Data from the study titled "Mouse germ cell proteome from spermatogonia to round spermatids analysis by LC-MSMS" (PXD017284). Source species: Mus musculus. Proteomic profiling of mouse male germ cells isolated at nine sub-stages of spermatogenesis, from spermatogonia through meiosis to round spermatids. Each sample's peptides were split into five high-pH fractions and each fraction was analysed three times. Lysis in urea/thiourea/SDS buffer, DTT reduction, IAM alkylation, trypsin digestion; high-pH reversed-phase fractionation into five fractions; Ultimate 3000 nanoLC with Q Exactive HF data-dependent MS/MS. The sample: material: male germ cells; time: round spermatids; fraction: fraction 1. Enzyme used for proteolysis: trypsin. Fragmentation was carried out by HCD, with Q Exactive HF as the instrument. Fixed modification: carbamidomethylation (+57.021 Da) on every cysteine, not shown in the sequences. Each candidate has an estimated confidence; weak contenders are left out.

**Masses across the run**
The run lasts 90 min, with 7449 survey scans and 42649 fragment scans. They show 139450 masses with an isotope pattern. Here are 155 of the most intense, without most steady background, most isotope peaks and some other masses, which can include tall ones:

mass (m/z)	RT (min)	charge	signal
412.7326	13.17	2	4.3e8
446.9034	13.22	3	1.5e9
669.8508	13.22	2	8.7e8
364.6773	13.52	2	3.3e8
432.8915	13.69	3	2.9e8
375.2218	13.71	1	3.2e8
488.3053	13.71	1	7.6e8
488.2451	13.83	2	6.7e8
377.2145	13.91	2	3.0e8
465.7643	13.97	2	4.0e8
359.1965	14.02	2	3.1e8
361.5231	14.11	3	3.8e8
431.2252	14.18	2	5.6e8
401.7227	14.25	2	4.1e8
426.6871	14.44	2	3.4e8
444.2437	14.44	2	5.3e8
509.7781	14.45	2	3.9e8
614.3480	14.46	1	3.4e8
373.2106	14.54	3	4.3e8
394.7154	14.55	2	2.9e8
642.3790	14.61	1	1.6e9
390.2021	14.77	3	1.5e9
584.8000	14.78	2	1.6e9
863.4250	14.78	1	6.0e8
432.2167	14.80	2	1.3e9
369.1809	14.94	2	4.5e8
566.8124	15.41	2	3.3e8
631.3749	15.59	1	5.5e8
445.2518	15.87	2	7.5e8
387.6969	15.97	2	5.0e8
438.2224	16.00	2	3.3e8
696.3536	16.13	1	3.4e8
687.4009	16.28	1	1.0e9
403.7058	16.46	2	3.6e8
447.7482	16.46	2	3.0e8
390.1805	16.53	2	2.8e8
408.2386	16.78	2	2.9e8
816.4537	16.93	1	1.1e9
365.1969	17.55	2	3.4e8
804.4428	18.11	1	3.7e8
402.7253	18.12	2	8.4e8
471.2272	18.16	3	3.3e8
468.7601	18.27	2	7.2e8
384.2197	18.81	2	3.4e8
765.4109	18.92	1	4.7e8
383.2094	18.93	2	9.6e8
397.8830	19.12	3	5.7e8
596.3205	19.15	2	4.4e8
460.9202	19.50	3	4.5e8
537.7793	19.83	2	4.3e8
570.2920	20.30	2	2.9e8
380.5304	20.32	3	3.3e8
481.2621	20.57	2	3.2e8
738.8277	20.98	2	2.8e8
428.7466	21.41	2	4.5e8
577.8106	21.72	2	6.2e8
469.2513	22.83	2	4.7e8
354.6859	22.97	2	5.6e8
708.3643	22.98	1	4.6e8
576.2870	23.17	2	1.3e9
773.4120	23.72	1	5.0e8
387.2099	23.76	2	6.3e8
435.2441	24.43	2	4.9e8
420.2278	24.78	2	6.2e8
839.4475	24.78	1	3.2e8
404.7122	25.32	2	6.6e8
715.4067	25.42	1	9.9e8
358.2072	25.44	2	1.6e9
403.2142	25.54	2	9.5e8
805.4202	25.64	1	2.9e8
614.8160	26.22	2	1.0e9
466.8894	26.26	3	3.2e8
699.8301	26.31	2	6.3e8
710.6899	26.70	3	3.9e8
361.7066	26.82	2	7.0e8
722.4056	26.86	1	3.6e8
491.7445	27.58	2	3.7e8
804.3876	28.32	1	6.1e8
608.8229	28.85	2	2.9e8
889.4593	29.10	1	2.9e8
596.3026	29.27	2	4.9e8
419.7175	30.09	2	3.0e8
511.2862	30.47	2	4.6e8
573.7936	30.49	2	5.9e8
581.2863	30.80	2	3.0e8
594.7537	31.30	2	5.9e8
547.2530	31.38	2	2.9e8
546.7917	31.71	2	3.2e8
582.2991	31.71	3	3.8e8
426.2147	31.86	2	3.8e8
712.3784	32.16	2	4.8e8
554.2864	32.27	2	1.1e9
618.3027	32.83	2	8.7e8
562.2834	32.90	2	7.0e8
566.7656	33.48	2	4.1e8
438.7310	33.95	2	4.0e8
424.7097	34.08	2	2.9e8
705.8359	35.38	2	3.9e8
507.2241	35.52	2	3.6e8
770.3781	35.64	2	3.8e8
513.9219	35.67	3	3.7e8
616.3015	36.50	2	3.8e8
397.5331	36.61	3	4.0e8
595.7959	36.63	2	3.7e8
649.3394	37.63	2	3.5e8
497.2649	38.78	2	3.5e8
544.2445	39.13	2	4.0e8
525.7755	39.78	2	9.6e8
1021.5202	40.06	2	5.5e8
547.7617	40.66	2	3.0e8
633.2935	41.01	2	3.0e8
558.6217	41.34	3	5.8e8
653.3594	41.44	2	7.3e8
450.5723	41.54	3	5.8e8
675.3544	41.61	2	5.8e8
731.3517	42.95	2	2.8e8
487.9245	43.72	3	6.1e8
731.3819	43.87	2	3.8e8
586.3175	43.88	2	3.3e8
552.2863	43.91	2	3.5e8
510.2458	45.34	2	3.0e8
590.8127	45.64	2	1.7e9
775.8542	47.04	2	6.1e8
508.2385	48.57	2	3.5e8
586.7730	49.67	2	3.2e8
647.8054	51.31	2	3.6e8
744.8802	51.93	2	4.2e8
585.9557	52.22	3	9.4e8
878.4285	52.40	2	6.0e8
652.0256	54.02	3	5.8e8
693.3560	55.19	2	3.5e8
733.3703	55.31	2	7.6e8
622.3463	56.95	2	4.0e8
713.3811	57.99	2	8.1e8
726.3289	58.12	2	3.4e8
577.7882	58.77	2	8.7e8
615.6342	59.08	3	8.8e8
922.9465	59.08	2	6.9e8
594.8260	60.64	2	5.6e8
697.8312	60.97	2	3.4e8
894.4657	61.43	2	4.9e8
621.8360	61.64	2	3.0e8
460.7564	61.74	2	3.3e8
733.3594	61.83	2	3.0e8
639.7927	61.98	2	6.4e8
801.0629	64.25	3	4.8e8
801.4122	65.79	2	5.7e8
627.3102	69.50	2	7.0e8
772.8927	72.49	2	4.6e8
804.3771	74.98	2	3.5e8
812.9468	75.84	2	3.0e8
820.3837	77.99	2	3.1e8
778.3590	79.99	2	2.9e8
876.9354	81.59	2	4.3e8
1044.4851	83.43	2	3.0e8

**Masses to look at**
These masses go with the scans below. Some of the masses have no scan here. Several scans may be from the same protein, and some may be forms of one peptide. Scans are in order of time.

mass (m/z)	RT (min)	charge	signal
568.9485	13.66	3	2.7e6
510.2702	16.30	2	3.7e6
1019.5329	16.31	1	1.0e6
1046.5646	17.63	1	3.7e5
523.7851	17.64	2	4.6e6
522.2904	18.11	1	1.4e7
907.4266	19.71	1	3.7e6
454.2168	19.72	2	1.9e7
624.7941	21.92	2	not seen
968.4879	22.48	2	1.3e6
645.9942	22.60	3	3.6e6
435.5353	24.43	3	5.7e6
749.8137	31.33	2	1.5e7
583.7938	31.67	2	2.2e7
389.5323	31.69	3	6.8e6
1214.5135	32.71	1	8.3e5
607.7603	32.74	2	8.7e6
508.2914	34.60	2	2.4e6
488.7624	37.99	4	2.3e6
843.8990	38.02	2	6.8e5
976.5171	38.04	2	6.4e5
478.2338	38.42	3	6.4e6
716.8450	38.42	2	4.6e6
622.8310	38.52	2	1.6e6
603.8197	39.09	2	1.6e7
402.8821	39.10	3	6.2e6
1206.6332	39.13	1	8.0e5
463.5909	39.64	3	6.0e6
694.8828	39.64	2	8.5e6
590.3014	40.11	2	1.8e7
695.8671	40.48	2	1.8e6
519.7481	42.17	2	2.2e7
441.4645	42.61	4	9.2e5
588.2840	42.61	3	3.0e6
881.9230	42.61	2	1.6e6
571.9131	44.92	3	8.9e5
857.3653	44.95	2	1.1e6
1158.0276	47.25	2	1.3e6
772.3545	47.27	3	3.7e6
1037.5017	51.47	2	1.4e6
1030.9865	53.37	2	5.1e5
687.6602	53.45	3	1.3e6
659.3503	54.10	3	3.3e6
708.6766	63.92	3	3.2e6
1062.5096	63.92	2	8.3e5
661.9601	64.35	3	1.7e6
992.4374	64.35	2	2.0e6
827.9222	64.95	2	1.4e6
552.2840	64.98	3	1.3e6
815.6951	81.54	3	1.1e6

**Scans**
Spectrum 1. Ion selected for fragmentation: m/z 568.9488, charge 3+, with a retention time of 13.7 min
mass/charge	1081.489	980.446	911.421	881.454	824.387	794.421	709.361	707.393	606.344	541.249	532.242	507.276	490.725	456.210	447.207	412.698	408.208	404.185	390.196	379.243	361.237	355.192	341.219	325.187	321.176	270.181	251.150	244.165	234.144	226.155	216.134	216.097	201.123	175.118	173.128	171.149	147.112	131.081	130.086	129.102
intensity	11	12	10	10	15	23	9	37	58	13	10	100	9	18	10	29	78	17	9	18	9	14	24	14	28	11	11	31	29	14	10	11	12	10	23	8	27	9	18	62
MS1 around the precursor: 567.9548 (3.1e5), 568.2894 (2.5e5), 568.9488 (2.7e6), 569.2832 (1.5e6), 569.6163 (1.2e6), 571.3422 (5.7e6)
Leading candidate: KLHSQDDSSTVVSSSK
Certainty: 0.99
Protein: Bromodomain PHD finger transcription factor (Bptf, A2A654)
Ions assigned:
  507.276 y5
  408.208 y4
  129.102 y1-18
  606.344 y6
  707.393 y7
  234.144 y2
  412.698 b7^2+
  321.176 y3
  147.112 y1
  173.128 internal TV-28
  794.421 y8
  379.243 b3
  130.086 y1-17
  456.210 b8^2+
  404.185 b7-17^2+
  824.387 b7
  541.249 b10-18^2+
  201.123 internal TV
  980.446 b9-18
  1081.489 b10-18
  251.150 internal LH
  216.097 internal SQ
  447.207 b8-18^2+
  216.134 y2-18
  911.421 b8
  881.454 y9
  709.361 b6
  490.725 b9-18^2+
  390.196 y4-18
  361.237 b3-18

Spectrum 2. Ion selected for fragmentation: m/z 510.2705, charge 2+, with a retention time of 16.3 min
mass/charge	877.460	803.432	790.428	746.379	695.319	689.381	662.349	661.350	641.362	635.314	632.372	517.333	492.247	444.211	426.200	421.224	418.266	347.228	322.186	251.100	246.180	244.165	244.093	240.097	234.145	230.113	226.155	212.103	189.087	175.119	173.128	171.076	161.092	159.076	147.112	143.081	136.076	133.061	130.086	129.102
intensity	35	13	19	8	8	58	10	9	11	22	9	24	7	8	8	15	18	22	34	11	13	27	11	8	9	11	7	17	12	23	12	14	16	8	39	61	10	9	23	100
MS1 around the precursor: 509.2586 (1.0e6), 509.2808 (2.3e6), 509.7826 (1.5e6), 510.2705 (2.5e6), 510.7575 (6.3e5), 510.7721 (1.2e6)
Leading candidate: AASTGDVATVK
Certainty: 0.99
Protein: RIKEN cDNA 4933409G03 gene (4933409G03Rik, A0ABJ3HP05)
Ions assigned:
  129.102 y1-18
  143.081 b2
  689.381 y7
  147.112 y1
  877.460 y9
  517.333 y5
  130.086 y1-17
  347.228 y3
  790.428 y8
  418.266 y4
  212.103 b3-18
  161.092 internal ST-28
  171.076 internal ST-18
  246.180 y2
  189.087 internal ST
  230.113 b3
  159.076 internal AS

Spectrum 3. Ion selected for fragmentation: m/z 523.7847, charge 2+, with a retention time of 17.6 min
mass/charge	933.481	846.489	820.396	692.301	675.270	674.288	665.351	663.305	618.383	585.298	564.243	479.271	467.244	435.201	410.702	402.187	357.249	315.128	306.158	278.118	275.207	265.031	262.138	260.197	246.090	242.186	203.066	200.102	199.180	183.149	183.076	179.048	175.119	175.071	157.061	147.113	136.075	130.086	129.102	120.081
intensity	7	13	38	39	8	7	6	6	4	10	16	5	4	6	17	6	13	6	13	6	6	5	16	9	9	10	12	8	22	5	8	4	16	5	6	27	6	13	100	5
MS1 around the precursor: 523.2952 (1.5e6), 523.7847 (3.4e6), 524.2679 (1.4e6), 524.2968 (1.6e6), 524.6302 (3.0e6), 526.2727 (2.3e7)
Leading candidate: LLKQEEMR
Certainty: 0.99
Protein: Bromodomain adjacent to zinc finger domain protein 1A (Baz1a, O88379)
Ions assigned:
  692.301 y5
  820.396 y6
  199.180 a2
  410.702 y6^2+
  175.119 y1
  564.243 y4
  306.158 y2
  675.270 y5-17
  674.288 y5-18
  933.481 y7
  402.187 y6-17^2+
  435.201 y3
  467.244 y7^2+

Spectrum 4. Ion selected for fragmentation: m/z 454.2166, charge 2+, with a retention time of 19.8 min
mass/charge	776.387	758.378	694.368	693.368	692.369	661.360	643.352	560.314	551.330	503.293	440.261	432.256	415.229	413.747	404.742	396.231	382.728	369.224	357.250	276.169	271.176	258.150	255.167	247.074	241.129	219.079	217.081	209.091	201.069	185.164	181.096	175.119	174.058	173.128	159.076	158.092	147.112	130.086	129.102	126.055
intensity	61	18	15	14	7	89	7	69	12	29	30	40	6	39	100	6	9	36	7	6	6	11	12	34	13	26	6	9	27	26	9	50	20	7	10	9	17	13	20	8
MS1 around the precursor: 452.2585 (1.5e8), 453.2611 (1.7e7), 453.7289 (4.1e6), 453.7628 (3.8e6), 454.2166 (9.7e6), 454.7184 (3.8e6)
Leading candidate: MDTGAGSIR
Certainty: 0.99
Protein: ATPase inhibitor, mitochondrial (Atp5if1, O35143)
Ions assigned:
  661.360 y7
  560.314 y6
  776.387 y8
  175.119 y1
  432.256 y4
  247.074 b2
  503.293 y5
  219.079 a2
  758.378 y8-18
  159.076 internal TG
  158.092 y1-17
  643.352 y7-18
  415.229 y4-17
  217.081 internal DT
  271.176 y2-17

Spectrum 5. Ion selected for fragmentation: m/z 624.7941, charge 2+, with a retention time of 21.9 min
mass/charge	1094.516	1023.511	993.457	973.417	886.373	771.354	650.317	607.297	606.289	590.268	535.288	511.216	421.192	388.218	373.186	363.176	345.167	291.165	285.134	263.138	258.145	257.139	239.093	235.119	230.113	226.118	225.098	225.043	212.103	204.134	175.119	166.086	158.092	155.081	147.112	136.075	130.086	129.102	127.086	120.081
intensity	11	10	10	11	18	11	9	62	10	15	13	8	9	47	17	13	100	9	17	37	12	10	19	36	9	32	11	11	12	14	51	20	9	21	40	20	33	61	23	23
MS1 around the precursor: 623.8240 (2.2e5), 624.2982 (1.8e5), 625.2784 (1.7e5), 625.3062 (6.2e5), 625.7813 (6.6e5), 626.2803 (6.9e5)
Leading candidate: GPTSQQDFPSGK
Certainty: 0.99
Protein: Intermembrane lipid transfer protein VPS13B (Vps13b, Q80TY5)
Ions assigned:
  129.102 y1-18
  388.218 y4
  147.112 y1
  130.086 y1-17
  127.086 a2
  120.081 Imm-F
  155.081 b2
  204.134 y2
  535.288 y5
  1094.516 y10
  993.457 y9
  291.165 y3
  650.317 y6

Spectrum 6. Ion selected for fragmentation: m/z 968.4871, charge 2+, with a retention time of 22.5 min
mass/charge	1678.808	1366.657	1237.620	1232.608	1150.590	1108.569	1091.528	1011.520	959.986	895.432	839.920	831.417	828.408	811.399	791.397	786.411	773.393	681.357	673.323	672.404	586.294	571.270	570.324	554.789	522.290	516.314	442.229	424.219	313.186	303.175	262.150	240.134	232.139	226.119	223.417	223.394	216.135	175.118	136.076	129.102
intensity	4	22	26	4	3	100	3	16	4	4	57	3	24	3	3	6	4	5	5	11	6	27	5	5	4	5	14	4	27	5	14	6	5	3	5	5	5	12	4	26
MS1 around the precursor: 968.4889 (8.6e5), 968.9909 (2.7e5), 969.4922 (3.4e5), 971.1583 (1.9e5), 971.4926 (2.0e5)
Leading candidate: KEPSKEEPPQLSGPEAGR
Certainty: 0.99
Protein: Protein PRRC2A (Prrc2a, Q7TSC1)
Ions assigned:
  1108.569 y11
  839.920 y16^2+
  313.186 internal PSK
  571.270 internal PSKEE
  1237.620 y12
  828.408 b7
  1366.657 y13
  1011.520 y10
  442.229 b4
  175.118 y1
  586.294 y6
  786.411 y8
  240.134 b2-18
  673.323 y7
  570.324 b5
  303.175 y3
  216.135 internal SK
  232.139 y2
  554.789 y11^2+
  681.357 b6-18
  959.986 p-17^2+
  895.432 y17-18^2+
  424.219 b4-18
  226.119 internal PQ
  791.397 y15^2+
  831.417 y16-17^2+

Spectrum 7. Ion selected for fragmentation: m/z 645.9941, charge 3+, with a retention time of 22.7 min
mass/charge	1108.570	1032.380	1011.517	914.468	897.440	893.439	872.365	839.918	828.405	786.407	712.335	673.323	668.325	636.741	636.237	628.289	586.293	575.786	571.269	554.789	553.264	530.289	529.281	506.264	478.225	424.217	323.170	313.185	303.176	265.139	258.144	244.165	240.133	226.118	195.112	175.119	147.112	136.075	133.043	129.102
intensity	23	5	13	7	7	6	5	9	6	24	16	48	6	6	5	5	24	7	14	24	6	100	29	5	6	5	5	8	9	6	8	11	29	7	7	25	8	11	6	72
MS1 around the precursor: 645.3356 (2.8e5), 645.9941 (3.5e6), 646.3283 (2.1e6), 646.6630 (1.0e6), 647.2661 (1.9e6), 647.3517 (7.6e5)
The same neutral mass as scan 6, in a different charge state and at about the same time. The peaks in common include that scan's y3, y6, y7, y8, y10, y11, y11^2+ and y16^2+.
Leading candidate: KEPSKEEPPQLSGPEAGR
Certainty: 0.98
Protein: Protein PRRC2A (Prrc2a, Q7TSC1)
Ions assigned:
  673.323 y7
  240.133 b2-18
  175.119 y1
  786.407 y8
  554.789 y11^2+
  586.293 y6
  1108.570 y11
  571.269 internal PSKEE
  1011.517 y10
  303.176 y3
  839.918 y16^2+
  313.185 internal PSK
  258.144 b2
  226.118 internal PQ
  897.440 y9-17
  575.786 b10^2+
  914.468 y9
  195.112 internal PP
  265.139 y5^2+
  828.405 b7
  668.325 internal PSKEEP
  323.170 internal PPQ
  424.217 b4-18
  506.264 y10^2+

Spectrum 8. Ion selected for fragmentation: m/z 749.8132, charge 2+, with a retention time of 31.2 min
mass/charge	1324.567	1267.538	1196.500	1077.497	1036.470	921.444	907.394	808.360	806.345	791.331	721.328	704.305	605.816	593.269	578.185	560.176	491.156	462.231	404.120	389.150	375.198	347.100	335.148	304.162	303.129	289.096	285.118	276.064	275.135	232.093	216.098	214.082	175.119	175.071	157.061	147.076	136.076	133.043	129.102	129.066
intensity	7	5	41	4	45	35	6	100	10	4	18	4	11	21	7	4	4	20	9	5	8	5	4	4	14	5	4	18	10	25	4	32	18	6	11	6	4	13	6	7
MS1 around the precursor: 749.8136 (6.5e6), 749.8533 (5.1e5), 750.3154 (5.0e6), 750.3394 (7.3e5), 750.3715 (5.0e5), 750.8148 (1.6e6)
Leading candidate: SSGACDISQMSAER
Certainty: 0.99
Protein: Bromodomain adjacent to zinc finger domain protein 1A (Baz1a, O88379)
Ions assigned:
  808.360 y7
  1036.470 y9
  1196.500 y10
  921.444 y8
  214.082 b3-18
  232.093 b3
  593.269 y5
  462.231 y4
  721.328 y6
  175.119 y1
  276.064 internal CD
  303.129 b4
  133.043 Imm-C(cam)
  157.061 b2-18
  275.135 a4
  404.120 internal GACD
  375.198 y3
  1324.567 y12
  578.185 b6
  129.066 internal GA
  175.071 b2
  147.076 a2
  347.100 internal ACD
  1267.538 y11
  289.096 internal GAC
  389.150 internal CDI
  285.118 b4-18
  216.098 internal SQ
  704.305 y6-17
  560.176 b6-18
  791.331 y7-17
  304.162 y2

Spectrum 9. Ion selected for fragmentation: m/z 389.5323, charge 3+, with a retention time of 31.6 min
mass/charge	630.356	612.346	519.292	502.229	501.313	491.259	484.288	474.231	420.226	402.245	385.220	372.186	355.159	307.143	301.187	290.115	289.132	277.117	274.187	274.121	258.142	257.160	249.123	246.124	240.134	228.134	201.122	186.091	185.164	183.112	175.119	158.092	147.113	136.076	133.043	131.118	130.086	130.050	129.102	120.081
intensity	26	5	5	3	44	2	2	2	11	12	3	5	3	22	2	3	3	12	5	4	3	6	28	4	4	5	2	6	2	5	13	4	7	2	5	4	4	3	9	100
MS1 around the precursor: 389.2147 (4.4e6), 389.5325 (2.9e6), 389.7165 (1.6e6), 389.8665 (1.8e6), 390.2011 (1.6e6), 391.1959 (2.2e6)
Leading candidate: KENFEVLCK
Certainty: 0.99
Protein: Serotransferrin (TF, Q29443, Bos taurus), a common contaminant
Ions assigned:
  120.081 Imm-F
  249.123 internal FE-28
  307.143 y2
  277.117 internal FE
  420.226 y3
  129.102 y1-18
  147.113 y1
  372.186 b3
  519.292 y4
  133.043 Imm-C(cam)
  274.121 internal LC
  130.086 y1-17
  246.124 internal LC-28
  240.134 b2-18
  502.229 b4-17
  289.132 y2-18
  355.159 b3-17
  258.142 b2
  290.115 y2-17

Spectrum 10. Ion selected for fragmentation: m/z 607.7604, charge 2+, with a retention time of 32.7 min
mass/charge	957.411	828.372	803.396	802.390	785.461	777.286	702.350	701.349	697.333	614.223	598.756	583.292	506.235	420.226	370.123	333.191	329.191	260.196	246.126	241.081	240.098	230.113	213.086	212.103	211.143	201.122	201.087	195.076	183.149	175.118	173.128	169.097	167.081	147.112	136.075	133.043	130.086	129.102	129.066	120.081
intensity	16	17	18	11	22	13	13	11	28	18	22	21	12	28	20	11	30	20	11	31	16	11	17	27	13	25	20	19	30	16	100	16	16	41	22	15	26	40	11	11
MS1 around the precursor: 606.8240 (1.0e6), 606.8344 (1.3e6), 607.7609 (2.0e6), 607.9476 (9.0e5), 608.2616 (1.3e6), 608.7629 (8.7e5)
Leading candidate: QEEMNYCIK
Certainty: 0.99
Protein: Bromodomain adjacent to zinc finger domain protein 1A (Baz1a, O88379)
Ions assigned:
  147.112 y1
  129.102 y1-18
  241.081 b2-17
  420.226 y3
  697.333 y5
  130.086 y1-17
  136.075 Imm-Y
  598.756 p-18^2+
  583.292 y4
  260.196 y2
  370.123 b3-17
  614.223 b5-18
  828.372 y6
  957.411 y7
  240.098 b2-18
  133.043 Imm-C(cam)
  777.286 b6-18
  230.113 a2

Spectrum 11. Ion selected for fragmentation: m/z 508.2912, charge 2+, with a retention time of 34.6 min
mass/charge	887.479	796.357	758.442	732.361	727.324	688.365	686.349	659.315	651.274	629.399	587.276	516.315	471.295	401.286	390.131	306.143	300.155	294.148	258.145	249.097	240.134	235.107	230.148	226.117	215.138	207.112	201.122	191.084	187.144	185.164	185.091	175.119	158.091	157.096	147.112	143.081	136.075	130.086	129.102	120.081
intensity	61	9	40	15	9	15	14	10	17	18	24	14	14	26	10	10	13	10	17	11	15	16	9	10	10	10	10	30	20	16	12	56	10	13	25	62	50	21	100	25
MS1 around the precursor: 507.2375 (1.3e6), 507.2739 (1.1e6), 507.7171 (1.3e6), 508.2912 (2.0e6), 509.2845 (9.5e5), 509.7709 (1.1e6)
Leading candidate: KEIEDLLR
Certainty: 0.50
Next best: KEELDIIR, probability 0.40
Ions assigned for the first candidate:
  887.479 y7
  175.119 y1
  758.442 y6
  401.286 y3
  258.145 b2
  240.134 b2-18
  516.315 y4
  158.091 y1-17
  230.148 a2

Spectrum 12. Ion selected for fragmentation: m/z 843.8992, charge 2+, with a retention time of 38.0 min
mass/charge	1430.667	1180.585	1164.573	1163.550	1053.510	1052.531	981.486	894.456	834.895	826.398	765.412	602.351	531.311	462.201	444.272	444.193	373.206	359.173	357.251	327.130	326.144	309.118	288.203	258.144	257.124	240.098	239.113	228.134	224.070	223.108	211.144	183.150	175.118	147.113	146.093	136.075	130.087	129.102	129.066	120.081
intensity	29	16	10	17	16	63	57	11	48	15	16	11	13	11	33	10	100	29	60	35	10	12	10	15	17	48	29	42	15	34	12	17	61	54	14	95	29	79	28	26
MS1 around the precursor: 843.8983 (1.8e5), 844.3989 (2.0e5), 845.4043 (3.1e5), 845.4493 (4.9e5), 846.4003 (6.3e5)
Leading candidate: QQSYQASEYASSPIK
Certainty: 0.99
Protein: Intermembrane lipid transfer protein VPS13B (Vps13b, Q80TY5)
Ions assigned:
  136.075 Imm-Y
  129.102 y1-18
  1052.531 y10
  357.251 y3
  981.486 y9
  147.113 y1
  240.098 b2-17
  834.895 p-18^2+
  327.130 b3-17
  1430.667 y13
  130.087 y1-17
  239.113 b2-18
  1163.550 y11-17
  183.150 internal PI-28
  257.124 b2
  1180.585 y11
  765.412 y7
  531.311 y5
  211.144 internal PI
  894.456 y8
  602.351 y6
  326.144 b3-18

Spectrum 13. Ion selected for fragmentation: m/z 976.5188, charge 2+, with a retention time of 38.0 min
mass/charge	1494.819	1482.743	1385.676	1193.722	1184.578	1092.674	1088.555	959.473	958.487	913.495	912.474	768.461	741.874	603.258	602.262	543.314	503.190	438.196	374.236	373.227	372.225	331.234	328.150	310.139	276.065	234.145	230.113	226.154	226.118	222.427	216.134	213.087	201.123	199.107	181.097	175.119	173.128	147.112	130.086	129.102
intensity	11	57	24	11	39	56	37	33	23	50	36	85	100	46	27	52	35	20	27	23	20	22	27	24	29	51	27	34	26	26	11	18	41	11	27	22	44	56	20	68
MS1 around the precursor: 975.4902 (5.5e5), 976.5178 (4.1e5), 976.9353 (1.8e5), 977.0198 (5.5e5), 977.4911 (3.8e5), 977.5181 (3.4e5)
Leading candidate: SLEQGDETPKVPKPDALK
Certainty: 0.90
Protein: Protein PRRC2A (Prrc2a, Q7TSC1)
Ions assigned:
  768.461 y7
  129.102 y1-18
  147.112 y1
  1092.674 y10
  543.314 y5
  173.128 a2
  201.123 b2
  1184.578 b11
  328.150 internal ETP
  310.139 internal ETP-18
  331.234 y3
  130.086 y1-17
  1494.819 y14
  1193.722 y11

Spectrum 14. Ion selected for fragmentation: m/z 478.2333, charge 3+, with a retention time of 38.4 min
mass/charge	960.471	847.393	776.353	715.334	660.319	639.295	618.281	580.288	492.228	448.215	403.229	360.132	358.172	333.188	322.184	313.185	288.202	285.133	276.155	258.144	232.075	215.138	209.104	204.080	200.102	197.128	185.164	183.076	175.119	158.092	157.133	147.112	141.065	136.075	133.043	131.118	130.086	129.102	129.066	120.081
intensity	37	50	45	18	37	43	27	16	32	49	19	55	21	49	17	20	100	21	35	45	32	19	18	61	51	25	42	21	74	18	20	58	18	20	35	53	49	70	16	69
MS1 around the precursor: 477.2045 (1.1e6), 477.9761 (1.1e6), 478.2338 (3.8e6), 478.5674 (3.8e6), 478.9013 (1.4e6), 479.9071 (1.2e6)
Leading candidate: ICAQLAHFSEEK
Certainty: 0.99
Protein: Bromodomain adjacent to zinc finger domain protein 1A (Baz1a, O88379)
Ions assigned:
  129.102 y1-18
  120.081 Imm-F
  147.112 y1
  360.132 internal CAQ
  847.393 y7
  130.086 y1-17
  258.144 y2-18
  776.353 y6
  639.295 y5
  960.471 y8
  133.043 Imm-C(cam)
  276.155 y2
  492.228 y4
  313.185 internal AQL
  322.184 internal LAH
  580.288 y10^2+

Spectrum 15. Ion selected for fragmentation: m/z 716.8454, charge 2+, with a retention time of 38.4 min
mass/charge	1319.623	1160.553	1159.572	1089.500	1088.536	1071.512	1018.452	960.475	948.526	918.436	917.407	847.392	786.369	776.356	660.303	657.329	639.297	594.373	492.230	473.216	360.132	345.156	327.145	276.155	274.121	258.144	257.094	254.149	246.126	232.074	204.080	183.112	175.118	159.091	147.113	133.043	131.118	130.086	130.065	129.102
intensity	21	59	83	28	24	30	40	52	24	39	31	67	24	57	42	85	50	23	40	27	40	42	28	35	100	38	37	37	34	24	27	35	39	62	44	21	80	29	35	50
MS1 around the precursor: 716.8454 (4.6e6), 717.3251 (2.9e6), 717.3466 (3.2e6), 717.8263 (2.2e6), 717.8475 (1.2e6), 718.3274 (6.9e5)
The same neutral mass as scan 14, at another charge and at about the same time. The peaks in common include scan 14's y1, y2, y4, y5, y6, y7 and y8.
Leading candidate: ICAQLAHFSEEK
Certainty: 0.99
Protein: Bromodomain adjacent to zinc finger domain protein 1A (Baz1a, O88379)
Ions assigned:
  274.121 b2
  1159.572 y10
  847.392 y7
  776.356 y6
  960.475 y8
  639.297 y5
  129.102 y1-18
  147.113 y1
  660.303 y11^2+
  345.156 b3
  492.230 y4
  360.132 internal CAQ
  258.144 y2-18
  276.155 y2
  246.126 a2
  1071.512 y9-17
  130.086 y1-17
  327.145 b3-18
  204.080 internal CA-28
  473.216 b4
  1088.536 y9
  232.074 internal CA
  133.043 Imm-C(cam)
Probable co-eluting peptide: WSAATMEPQQER (2+, m/z 717.32): y1 175.118, y5 657.329, y6 786.369, y7 917.407, y9 1089.500

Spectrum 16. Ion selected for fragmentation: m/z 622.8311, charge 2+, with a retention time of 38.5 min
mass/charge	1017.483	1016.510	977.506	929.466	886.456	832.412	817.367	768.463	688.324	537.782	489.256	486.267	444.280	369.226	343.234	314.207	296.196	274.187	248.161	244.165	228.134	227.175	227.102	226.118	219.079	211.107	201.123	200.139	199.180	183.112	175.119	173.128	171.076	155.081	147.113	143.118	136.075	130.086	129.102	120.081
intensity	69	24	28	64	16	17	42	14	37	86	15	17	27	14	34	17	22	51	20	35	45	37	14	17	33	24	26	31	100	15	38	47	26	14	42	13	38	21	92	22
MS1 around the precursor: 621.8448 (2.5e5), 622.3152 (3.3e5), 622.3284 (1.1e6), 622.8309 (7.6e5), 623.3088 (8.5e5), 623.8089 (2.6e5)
Leading candidate: LLSLESDNQPK as its M+1 isotope
Certainty: 0.90
Ions assigned:
  199.180 a2
  129.102 y1-18
  1017.483 y9
  147.113 y1
  817.367 y7
  688.324 y6
  227.175 b2
  244.165 y2
  296.196 b3-18
  130.086 y1-17
  314.207 b3
  486.267 y4

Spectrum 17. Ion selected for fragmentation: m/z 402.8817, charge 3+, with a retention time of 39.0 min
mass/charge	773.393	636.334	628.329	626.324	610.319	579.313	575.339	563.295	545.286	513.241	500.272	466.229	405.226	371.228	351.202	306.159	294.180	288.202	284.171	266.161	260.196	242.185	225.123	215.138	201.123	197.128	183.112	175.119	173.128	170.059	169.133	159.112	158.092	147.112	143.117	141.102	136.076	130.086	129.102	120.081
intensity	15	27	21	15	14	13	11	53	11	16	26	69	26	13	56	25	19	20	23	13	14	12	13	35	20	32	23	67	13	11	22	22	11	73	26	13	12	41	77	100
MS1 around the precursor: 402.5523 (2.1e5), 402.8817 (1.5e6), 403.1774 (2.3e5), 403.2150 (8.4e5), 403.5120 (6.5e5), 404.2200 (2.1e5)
Leading candidate: KLEEAGLDGFK
Certainty: 0.99
Protein: Sperm acrosome-associated protein 5 (Spaca5, A2AE20)
Ions assigned:
  120.081 Imm-F
  129.102 y1-18
  147.112 y1
  466.229 y4
  351.202 y3
  130.086 y1-17
  636.334 y6
  500.272 b4
  628.329 b6
  294.180 y2
  610.319 b6-18
  371.228 b3
  579.313 y5
  242.185 b2

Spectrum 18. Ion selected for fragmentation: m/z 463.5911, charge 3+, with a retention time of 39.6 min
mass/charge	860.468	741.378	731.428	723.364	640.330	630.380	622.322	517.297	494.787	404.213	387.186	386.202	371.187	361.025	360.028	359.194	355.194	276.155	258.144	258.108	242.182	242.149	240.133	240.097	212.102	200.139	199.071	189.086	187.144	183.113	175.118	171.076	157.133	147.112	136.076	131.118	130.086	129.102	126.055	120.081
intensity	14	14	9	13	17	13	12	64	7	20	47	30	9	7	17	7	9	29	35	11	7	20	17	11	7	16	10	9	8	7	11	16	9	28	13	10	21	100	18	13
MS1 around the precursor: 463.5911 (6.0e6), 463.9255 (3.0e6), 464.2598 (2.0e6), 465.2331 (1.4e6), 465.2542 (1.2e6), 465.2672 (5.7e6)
Leading candidate: ESALKETLLQEK
Certainty: 0.99
Protein: Bromodomain adjacent to zinc finger domain protein 1A (Baz1a, O88379)
Ions assigned:
  129.102 y1-18
  517.297 y4
  387.186 y3-17
  258.144 y2-18
  386.202 y3-18
  276.155 y2
  147.112 y1
  130.086 y1-17
  404.213 y3
  242.149 internal LQ
  640.330 b6-18
  741.378 b7-18
  860.468 y7
  630.380 y5
  258.108 internal QE
  240.097 internal QE-18
  199.071 b2-18
  731.428 y6
  189.086 a2
  371.187 b7-18^2+
  494.787 y8^2+
  359.194 internal KET

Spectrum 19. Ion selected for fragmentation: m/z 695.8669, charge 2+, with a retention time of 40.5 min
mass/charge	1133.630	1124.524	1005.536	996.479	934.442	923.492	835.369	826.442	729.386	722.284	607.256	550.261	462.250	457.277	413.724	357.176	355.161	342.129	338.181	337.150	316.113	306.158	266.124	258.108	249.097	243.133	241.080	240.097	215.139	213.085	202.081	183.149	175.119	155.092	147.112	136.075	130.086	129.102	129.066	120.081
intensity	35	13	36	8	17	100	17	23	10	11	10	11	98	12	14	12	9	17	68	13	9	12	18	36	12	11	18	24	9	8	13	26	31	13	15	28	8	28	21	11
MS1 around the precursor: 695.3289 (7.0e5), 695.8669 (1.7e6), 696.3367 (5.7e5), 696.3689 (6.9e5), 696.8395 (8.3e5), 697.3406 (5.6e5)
Leading candidate: EQPLPPGPIGTER
Certainty: 0.99
Protein: Protein PRRC2A (Prrc2a, Q7TSC1)
Ions assigned:
  923.492 y9
  462.250 y9^2+
  258.108 b2
  1133.630 y11
  175.119 y1
  240.097 b2-18
  826.442 y8
  241.080 b2-17
  413.724 y8^2+
  337.150 b3-18
  729.386 y7
  355.161 b3

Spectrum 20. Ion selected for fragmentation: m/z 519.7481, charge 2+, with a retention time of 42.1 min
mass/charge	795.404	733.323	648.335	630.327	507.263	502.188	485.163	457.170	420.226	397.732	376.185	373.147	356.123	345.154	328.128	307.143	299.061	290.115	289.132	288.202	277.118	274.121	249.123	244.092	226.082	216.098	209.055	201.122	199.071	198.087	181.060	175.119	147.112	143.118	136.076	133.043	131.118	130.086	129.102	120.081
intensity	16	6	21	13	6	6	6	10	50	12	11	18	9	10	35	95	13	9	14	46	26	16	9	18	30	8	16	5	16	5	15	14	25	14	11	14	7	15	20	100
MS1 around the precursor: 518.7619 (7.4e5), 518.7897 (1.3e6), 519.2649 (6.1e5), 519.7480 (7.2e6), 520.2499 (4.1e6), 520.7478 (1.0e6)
Against scan 9, this peptide measures about 128.09 Da lighter. The peaks in common include scan 9's y1, y2 and y3. Shifted by that mass: that scan's b3 to 244.092 (b2 here).
Leading candidate: ENFEVLCK
Certainty: 0.99
Protein: Serotransferrin (TF, Q29443, Bos taurus), a common contaminant
Ions assigned:
  120.081 Imm-F
  307.143 y2
  420.226 y3
  226.082 b2-18
  277.118 internal FE
  147.112 y1
  648.335 y5
  129.102 y1-18
  373.147 b3-18
  244.092 b2
  274.121 internal LC
  795.404 y6
  130.086 y1-17
  133.043 Imm-C(cam)
  289.132 y2-18
  630.327 y5-18
  376.185 internal FEV
  249.123 internal FE-28
  290.115 y2-17
  216.098 a2
  502.188 b4-18

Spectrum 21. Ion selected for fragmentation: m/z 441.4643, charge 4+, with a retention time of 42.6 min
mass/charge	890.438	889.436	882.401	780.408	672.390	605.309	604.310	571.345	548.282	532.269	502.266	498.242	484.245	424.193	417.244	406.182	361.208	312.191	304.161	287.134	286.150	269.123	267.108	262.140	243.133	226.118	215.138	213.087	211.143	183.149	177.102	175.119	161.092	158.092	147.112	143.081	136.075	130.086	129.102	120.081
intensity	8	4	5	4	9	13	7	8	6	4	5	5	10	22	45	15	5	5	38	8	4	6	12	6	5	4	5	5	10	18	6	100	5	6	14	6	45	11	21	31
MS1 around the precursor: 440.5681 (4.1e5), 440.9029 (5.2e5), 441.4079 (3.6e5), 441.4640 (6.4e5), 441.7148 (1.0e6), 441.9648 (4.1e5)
Leading candidate: STSHKPDEIYGMIER
Certainty: 0.99
Protein: N(6)-adenosine-methyltransferase catalytic subunit METTL3 (Mettl3, Q8C3P7)
Ions assigned:
  175.119 y1
  417.244 y3
  136.075 Imm-Y
  304.161 y2
  605.309 y5
  287.134 y2-17
  548.282 y4
  158.092 y1-17
  161.092 a2
  215.138 internal EI-28
  498.242 b9^2+
  213.087 internal PD
  243.133 internal EI
  286.150 y2-18

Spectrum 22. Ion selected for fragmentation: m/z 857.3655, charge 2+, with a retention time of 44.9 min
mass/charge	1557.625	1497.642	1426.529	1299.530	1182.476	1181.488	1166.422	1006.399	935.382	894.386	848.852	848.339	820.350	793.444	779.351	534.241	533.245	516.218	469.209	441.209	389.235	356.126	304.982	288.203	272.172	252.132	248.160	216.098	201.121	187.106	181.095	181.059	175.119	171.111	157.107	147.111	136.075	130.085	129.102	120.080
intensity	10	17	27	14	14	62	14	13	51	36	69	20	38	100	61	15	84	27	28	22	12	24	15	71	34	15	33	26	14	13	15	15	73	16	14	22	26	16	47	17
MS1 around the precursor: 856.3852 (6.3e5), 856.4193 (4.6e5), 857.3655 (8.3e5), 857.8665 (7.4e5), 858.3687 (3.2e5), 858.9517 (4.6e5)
Leading candidate: RGGFDATDDACMELR
Certainty: 0.90
Protein: Bromodomain adjacent to zinc finger domain protein 1A (Baz1a, O88379)
Ions assigned:
  533.245 b5
  175.119 y1
  288.203 y2
  848.852 p-17^2+
  1181.488 y10
  779.351 y6
  935.382 b9
  820.350 b8
  894.386 y7
  516.218 b5-17
  1426.529 b13
  120.080 Imm-F
  157.107 y1-18
  1557.625 y14

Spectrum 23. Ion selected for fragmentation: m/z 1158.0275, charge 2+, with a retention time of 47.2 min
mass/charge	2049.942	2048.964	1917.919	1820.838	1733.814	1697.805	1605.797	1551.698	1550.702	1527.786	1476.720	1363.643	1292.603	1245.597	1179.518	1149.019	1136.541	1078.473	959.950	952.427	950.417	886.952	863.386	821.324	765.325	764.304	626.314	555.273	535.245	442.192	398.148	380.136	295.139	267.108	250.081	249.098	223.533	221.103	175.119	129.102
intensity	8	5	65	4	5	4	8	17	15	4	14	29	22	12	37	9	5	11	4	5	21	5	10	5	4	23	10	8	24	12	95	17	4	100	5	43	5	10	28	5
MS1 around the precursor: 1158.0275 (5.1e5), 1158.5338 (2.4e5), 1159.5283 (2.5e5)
Leading candidate: EHMPSQELALTQSVGGDSSADR
Certainty: 0.99
Protein: N(6)-adenosine-methyltransferase catalytic subunit METTL3 (Mettl3, Q8C3P7)
Ions assigned:
  267.108 b2
  398.148 b3
  1917.919 y19
  249.098 b2-18
  1179.518 y12
  1363.643 y14
  175.119 y1
  535.245 y5
  764.304 y8
  1292.603 y13
  950.417 y10
  380.136 b3-18
  1476.720 y15
  442.192 internal PSQE
  1078.473 y11
  626.314 internal PSQELA
  863.386 y9
  1149.019 p-18^2+
  555.273 internal PSQEL
  821.324 b7-18
  952.427 b8
  1136.541 b10
  2048.964 y20
  1733.814 y17
  1820.838 y18

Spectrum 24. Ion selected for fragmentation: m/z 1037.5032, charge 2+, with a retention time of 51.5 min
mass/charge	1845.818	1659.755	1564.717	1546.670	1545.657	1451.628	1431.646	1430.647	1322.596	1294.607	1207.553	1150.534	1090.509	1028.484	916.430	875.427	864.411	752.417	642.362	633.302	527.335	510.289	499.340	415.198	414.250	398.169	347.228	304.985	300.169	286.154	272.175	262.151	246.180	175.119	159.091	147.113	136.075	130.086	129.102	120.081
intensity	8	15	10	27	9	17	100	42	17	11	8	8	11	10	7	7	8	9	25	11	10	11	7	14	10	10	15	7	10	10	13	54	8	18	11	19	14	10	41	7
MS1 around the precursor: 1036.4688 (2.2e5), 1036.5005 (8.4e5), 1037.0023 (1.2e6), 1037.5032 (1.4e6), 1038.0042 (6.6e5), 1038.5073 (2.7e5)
Leading candidate: RLEASETESFGN[Deamidated]EIYTVK
Certainty: 0.99
Protein: mRNA cap guanine-N(7) methyltransferase (Rnmt, Q9D0L8)
Ions assigned:
  129.102 y1-18
  147.113 y1
  1322.596 b12
  1451.628 b13
  347.228 y3
  136.075 Imm-Y
  510.289 y4
  1028.484 p-18^2+
  1564.717 b14
  130.086 y1-17
  752.417 y6
  246.180 y2
  1150.534 b10
  1207.553 b11
  916.430 b8
  120.081 Imm-F

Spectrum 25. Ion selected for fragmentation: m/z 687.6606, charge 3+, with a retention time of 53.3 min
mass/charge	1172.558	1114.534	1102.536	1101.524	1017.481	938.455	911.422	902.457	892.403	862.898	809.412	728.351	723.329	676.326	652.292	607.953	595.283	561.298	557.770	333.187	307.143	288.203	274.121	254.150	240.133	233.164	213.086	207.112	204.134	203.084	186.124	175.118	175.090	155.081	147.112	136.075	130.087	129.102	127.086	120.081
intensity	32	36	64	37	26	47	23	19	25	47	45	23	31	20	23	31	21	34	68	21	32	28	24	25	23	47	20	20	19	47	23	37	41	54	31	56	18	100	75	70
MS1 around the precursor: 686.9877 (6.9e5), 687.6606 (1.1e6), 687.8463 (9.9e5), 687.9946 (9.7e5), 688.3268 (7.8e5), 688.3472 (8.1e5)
Leading candidate: [Gln->pyro-Glu]-QKPPGDLRPDEEVFYCK
Certainty: 0.90
Protein: Bromodomain adjacent to zinc finger domain protein 1A (Baz1a, O88379)
Ions assigned:
  129.102 y1-18
  120.081 Imm-F
  136.075 Imm-Y
  862.898 y14^2+
  307.143 y2
  147.112 y1
  607.953 y15^3+
  240.133 b2
  728.351 y11^2+
  911.422 y15^2+
  130.087 y1-17
Probable co-eluting peptide: AMAYETLEQYR (2+, m/z 687.82): y1 175.118, b2 203.084, b3 274.121, y4 595.283, y6 809.412, y7 938.455, y8 1101.524, y9 1172.558

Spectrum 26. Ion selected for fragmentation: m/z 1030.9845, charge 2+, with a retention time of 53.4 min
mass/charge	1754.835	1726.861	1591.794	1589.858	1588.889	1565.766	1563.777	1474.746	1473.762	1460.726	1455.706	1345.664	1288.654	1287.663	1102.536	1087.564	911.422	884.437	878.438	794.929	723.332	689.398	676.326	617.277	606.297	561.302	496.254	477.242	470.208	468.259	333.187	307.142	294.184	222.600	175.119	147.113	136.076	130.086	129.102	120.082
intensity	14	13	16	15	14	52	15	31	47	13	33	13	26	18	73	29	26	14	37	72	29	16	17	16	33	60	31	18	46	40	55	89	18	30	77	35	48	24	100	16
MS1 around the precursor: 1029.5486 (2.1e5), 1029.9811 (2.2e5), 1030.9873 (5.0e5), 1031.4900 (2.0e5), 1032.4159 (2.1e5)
The same neutral mass as scan 25, in a different charge state and at about the same time. Shared peaks include scan 25's y1, y2 and y15^2+.
Leading candidate: [Gln->pyro-Glu]-QKPPGDLRPDEEVFYCK
Certainty: 0.99
Protein: Bromodomain adjacent to zinc finger domain protein 1A (Baz1a, O88379)
Ions assigned:
  129.102 y1-18
  307.142 y2
  136.076 Imm-Y
  470.208 y3
  147.113 y1
  1455.706 y11
  606.297 b6
  1087.564 b10
  911.422 y15^2+
  130.086 y1-17
  120.082 Imm-F
  1591.794 b14
  617.277 y4
  1563.777 a14
  1754.835 b15
  1345.664 b12

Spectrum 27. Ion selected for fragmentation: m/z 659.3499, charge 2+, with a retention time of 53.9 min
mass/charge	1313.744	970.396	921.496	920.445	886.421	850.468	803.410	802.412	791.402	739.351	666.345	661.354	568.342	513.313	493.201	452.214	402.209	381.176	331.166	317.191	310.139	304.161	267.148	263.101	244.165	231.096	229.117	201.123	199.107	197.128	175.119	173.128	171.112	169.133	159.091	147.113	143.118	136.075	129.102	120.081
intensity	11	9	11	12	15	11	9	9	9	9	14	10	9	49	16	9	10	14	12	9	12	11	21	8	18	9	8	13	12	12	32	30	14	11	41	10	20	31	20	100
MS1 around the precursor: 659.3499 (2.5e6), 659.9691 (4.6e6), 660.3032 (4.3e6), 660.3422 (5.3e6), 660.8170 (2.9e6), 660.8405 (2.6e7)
Leading candidate: no confident match

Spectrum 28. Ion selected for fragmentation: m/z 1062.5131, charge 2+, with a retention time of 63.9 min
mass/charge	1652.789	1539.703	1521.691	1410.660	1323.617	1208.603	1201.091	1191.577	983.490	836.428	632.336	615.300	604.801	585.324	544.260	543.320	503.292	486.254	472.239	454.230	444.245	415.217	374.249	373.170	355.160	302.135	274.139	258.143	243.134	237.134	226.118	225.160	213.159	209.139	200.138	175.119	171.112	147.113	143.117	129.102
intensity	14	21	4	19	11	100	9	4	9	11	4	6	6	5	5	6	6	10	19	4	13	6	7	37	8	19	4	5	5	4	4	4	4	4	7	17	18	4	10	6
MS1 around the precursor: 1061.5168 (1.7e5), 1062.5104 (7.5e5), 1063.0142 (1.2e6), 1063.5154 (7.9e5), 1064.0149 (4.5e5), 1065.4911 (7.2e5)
Leading candidate: AVSDVLESDPQFGFEEAKR
Certainty: 0.99
Protein: 4'-phosphopantetheine phosphatase (Pank4, Q80YV4)
Ions assigned:
  1208.603 y10
  373.170 b4
  1539.703 y13
  1410.660 y12
  472.239 b5
  302.135 internal VSD
  171.112 b2
  175.119 y1
  1652.789 y14
  444.245 a5
  1323.617 y11
  836.428 y7
  143.117 a2
  983.490 y8
  355.160 b4-18
  200.138 internal AK
  374.249 y3
  415.217 internal SDVL
  503.292 y4
  604.801 y10^2+
  585.324 b6
  258.143 b3
  243.134 internal LE
  226.118 internal PQ
  454.230 b5-18
  1191.577 y10-17
  213.159 internal VL
  632.336 y5
  1521.691 y13-18

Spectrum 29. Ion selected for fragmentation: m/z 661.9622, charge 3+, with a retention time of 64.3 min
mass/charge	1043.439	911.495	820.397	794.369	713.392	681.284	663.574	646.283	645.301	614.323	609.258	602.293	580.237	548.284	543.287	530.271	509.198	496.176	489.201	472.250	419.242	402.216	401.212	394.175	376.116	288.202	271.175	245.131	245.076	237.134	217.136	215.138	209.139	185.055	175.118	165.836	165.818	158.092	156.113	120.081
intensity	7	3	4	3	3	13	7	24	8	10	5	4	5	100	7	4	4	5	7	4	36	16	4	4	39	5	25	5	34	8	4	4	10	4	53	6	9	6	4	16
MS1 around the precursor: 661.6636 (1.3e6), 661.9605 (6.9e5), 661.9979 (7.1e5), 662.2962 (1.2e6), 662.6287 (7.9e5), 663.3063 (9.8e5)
Leading candidate: DNEHIFSAEFITADCSK
Certainty: 0.90
Protein: mRNA cap guanine-N(7) methyltransferase (Rnmt, Q9D0L8)
Ions assigned:
  120.081 Imm-F
  681.284 y6
  1043.439 b9
  609.258 b5
  580.237 y5
  496.176 b4
  394.175 y3
  509.198 y4
  794.369 y7
Probable co-eluting peptide: ELSLLCPGDSPTVAAAPER (3+, m/z 661.66): y1 175.118, y3 401.212, y4 472.250, y5 543.287, y6 614.323, y7 713.392, y9 911.495

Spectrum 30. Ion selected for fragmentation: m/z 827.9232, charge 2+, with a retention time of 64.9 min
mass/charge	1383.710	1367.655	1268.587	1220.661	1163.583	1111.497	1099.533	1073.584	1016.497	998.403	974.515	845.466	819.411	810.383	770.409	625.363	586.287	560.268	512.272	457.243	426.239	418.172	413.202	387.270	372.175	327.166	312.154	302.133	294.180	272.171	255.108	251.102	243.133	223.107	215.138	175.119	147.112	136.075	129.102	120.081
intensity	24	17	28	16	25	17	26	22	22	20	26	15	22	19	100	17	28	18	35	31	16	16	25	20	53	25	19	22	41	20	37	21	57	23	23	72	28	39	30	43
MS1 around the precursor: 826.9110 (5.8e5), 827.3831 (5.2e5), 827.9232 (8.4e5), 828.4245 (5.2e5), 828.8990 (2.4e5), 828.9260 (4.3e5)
Leading candidate: DRYFVEETVEVIR
Certainty: 0.99
Protein: Bromodomain adjacent to zinc finger domain protein 1A (Baz1a, O88379)
Ions assigned:
  770.409 y12^2+
  175.119 y1
  120.081 Imm-F
  136.075 Imm-Y
  255.108 b2-17
  1268.587 b10
  974.515 y8
  1383.710 y11
  819.411 p-17^2+
  1073.584 y9
  387.270 y3
  810.383 b6
  1367.655 b11
  1220.661 y10
  418.172 b3-17
  845.466 y7

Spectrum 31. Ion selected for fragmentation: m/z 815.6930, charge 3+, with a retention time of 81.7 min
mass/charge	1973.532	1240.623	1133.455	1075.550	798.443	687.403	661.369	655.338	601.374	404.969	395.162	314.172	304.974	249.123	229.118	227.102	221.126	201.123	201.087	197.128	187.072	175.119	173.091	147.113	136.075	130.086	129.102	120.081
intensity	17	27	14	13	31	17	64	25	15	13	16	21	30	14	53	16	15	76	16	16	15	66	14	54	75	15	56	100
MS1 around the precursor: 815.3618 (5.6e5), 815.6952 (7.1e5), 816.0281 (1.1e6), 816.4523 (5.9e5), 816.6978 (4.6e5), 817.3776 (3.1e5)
Leading candidate: unassigned

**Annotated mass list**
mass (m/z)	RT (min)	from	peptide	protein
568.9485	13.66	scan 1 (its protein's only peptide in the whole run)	KLHSQDDSSTVVSSSK	Bptf (rests on one peptide)
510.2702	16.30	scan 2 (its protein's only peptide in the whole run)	AASTGDVATVK	RIKEN cDNA 4933409G03 gene (A0ABJ3HP05) (rests on one peptide)
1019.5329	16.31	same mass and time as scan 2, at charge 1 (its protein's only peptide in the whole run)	AASTGDVATVK	RIKEN cDNA 4933409G03 gene (A0ABJ3HP05) (rests on one peptide)
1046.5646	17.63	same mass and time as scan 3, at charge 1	LLKQEEMR	Baz1a
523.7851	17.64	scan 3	LLKQEEMR	Baz1a
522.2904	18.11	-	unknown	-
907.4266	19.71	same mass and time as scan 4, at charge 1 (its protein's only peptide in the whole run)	MDTGAGSIR	Atp5if1 (rests on one peptide)
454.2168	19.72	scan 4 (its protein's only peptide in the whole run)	MDTGAGSIR	Atp5if1 (rests on one peptide)
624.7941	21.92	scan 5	GPTSQQDFPSGK	Vps13b
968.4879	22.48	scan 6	KEPSKEEPPQLSGPEAGR	Prrc2a
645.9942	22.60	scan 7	KEPSKEEPPQLSGPEAGR	Prrc2a
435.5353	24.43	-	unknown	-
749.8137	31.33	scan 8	SSGACDISQMSAER	Baz1a
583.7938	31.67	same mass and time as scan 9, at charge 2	KENFEVLCK	TF of Bos taurus, a contaminant
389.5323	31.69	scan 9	KENFEVLCK	TF of Bos taurus, a contaminant
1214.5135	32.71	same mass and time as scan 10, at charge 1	QEEMNYCIK	Baz1a
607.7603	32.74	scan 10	QEEMNYCIK	Baz1a
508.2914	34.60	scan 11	KEIEDLLR (only a guess)	-
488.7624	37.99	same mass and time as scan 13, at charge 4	SLEQGDETPKVPKPDALK	Prrc2a
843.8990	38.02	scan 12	QQSYQASEYASSPIK	Vps13b
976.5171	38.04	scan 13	SLEQGDETPKVPKPDALK	Prrc2a
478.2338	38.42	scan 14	ICAQLAHFSEEK	Baz1a
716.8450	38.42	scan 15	ICAQLAHFSEEK	Baz1a
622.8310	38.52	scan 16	LLSLESDNQPK as its M+1 isotope	-
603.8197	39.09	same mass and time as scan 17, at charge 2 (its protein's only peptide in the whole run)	KLEEAGLDGFK	Spaca5 (rests on one peptide)
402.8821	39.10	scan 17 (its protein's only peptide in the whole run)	KLEEAGLDGFK	Spaca5 (rests on one peptide)
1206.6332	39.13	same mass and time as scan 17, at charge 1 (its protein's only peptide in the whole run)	KLEEAGLDGFK	Spaca5 (rests on one peptide)
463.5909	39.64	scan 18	ESALKETLLQEK	Baz1a
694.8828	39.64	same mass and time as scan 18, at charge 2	ESALKETLLQEK	Baz1a
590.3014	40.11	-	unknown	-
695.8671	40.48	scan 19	EQPLPPGPIGTER	Prrc2a
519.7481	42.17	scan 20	ENFEVLCK	TF of Bos taurus, a contaminant
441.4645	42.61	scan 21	STSHKPDEIYGMIER	Mettl3
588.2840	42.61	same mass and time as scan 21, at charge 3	STSHKPDEIYGMIER	Mettl3
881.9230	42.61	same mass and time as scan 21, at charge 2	STSHKPDEIYGMIER	Mettl3
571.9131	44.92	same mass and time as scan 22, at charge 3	RGGFDATDDACMELR	Baz1a
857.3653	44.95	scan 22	RGGFDATDDACMELR	Baz1a
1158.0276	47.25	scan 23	EHMPSQELALTQSVGGDSSADR	Mettl3
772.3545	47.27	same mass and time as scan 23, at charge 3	EHMPSQELALTQSVGGDSSADR	Mettl3
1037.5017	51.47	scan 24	RLEASETESFGN[Deamidated]EIYTVK	Rnmt
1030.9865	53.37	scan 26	[Gln->pyro-Glu]-QKPPGDLRPDEEVFYCK	Baz1a
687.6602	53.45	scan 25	[Gln->pyro-Glu]-QKPPGDLRPDEEVFYCK	Baz1a
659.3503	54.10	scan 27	unknown	-
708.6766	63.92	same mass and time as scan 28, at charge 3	AVSDVLESDPQFGFEEAKR	Pank4
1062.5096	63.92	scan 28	AVSDVLESDPQFGFEEAKR	Pank4
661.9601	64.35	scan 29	DNEHIFSAEFITADCSK	Rnmt
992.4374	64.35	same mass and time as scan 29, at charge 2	DNEHIFSAEFITADCSK	Rnmt
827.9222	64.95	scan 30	DRYFVEETVEVIR	Baz1a
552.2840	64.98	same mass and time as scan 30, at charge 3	DRYFVEETVEVIR	Baz1a
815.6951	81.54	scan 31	unknown	-

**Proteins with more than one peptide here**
- Scans 3, 8, 10, 14, 15, 18, 22, 25, 26 and 30: 8 peptides of Bromodomain adjacent to zinc finger domain protein 1A (Baz1a, O88379). These scans cover residues 12-28, 114-126, 311-318, 577-591, 760-768, 917-928, 931-942 and 962-975 of its 1555 residues.
- Scans 5 and 12: 2 peptides of Intermembrane lipid transfer protein VPS13B (Vps13b, Q80TY5). These scans cover residues 550-561 and 1007-1021 of its 3993 residues.
- Scans 6, 7, 13 and 19: 3 peptides of Protein PRRC2A (Prrc2a, Q7TSC1). These scans cover residues 886-903, 967-984 and 1724-1736 of its 2158 residues.
- Scans 9 and 20: 2 peptides of Serotransferrin (TF, Q29443, Bos taurus), a common contaminant. These scans cover residues 582-590 of its 704 residues.
- Scans 21 and 23: 2 peptides of N(6)-adenosine-methyltransferase catalytic subunit METTL3 (Mettl3, Q8C3P7). These scans cover residues 346-367 and 509-523 of its 580 residues.
- Scans 24 and 29: 2 peptides of mRNA cap guanine-N(7) methyltransferase (Rnmt, Q9D0L8). These scans cover residues 237-253 and 316-333 of its 465 residues.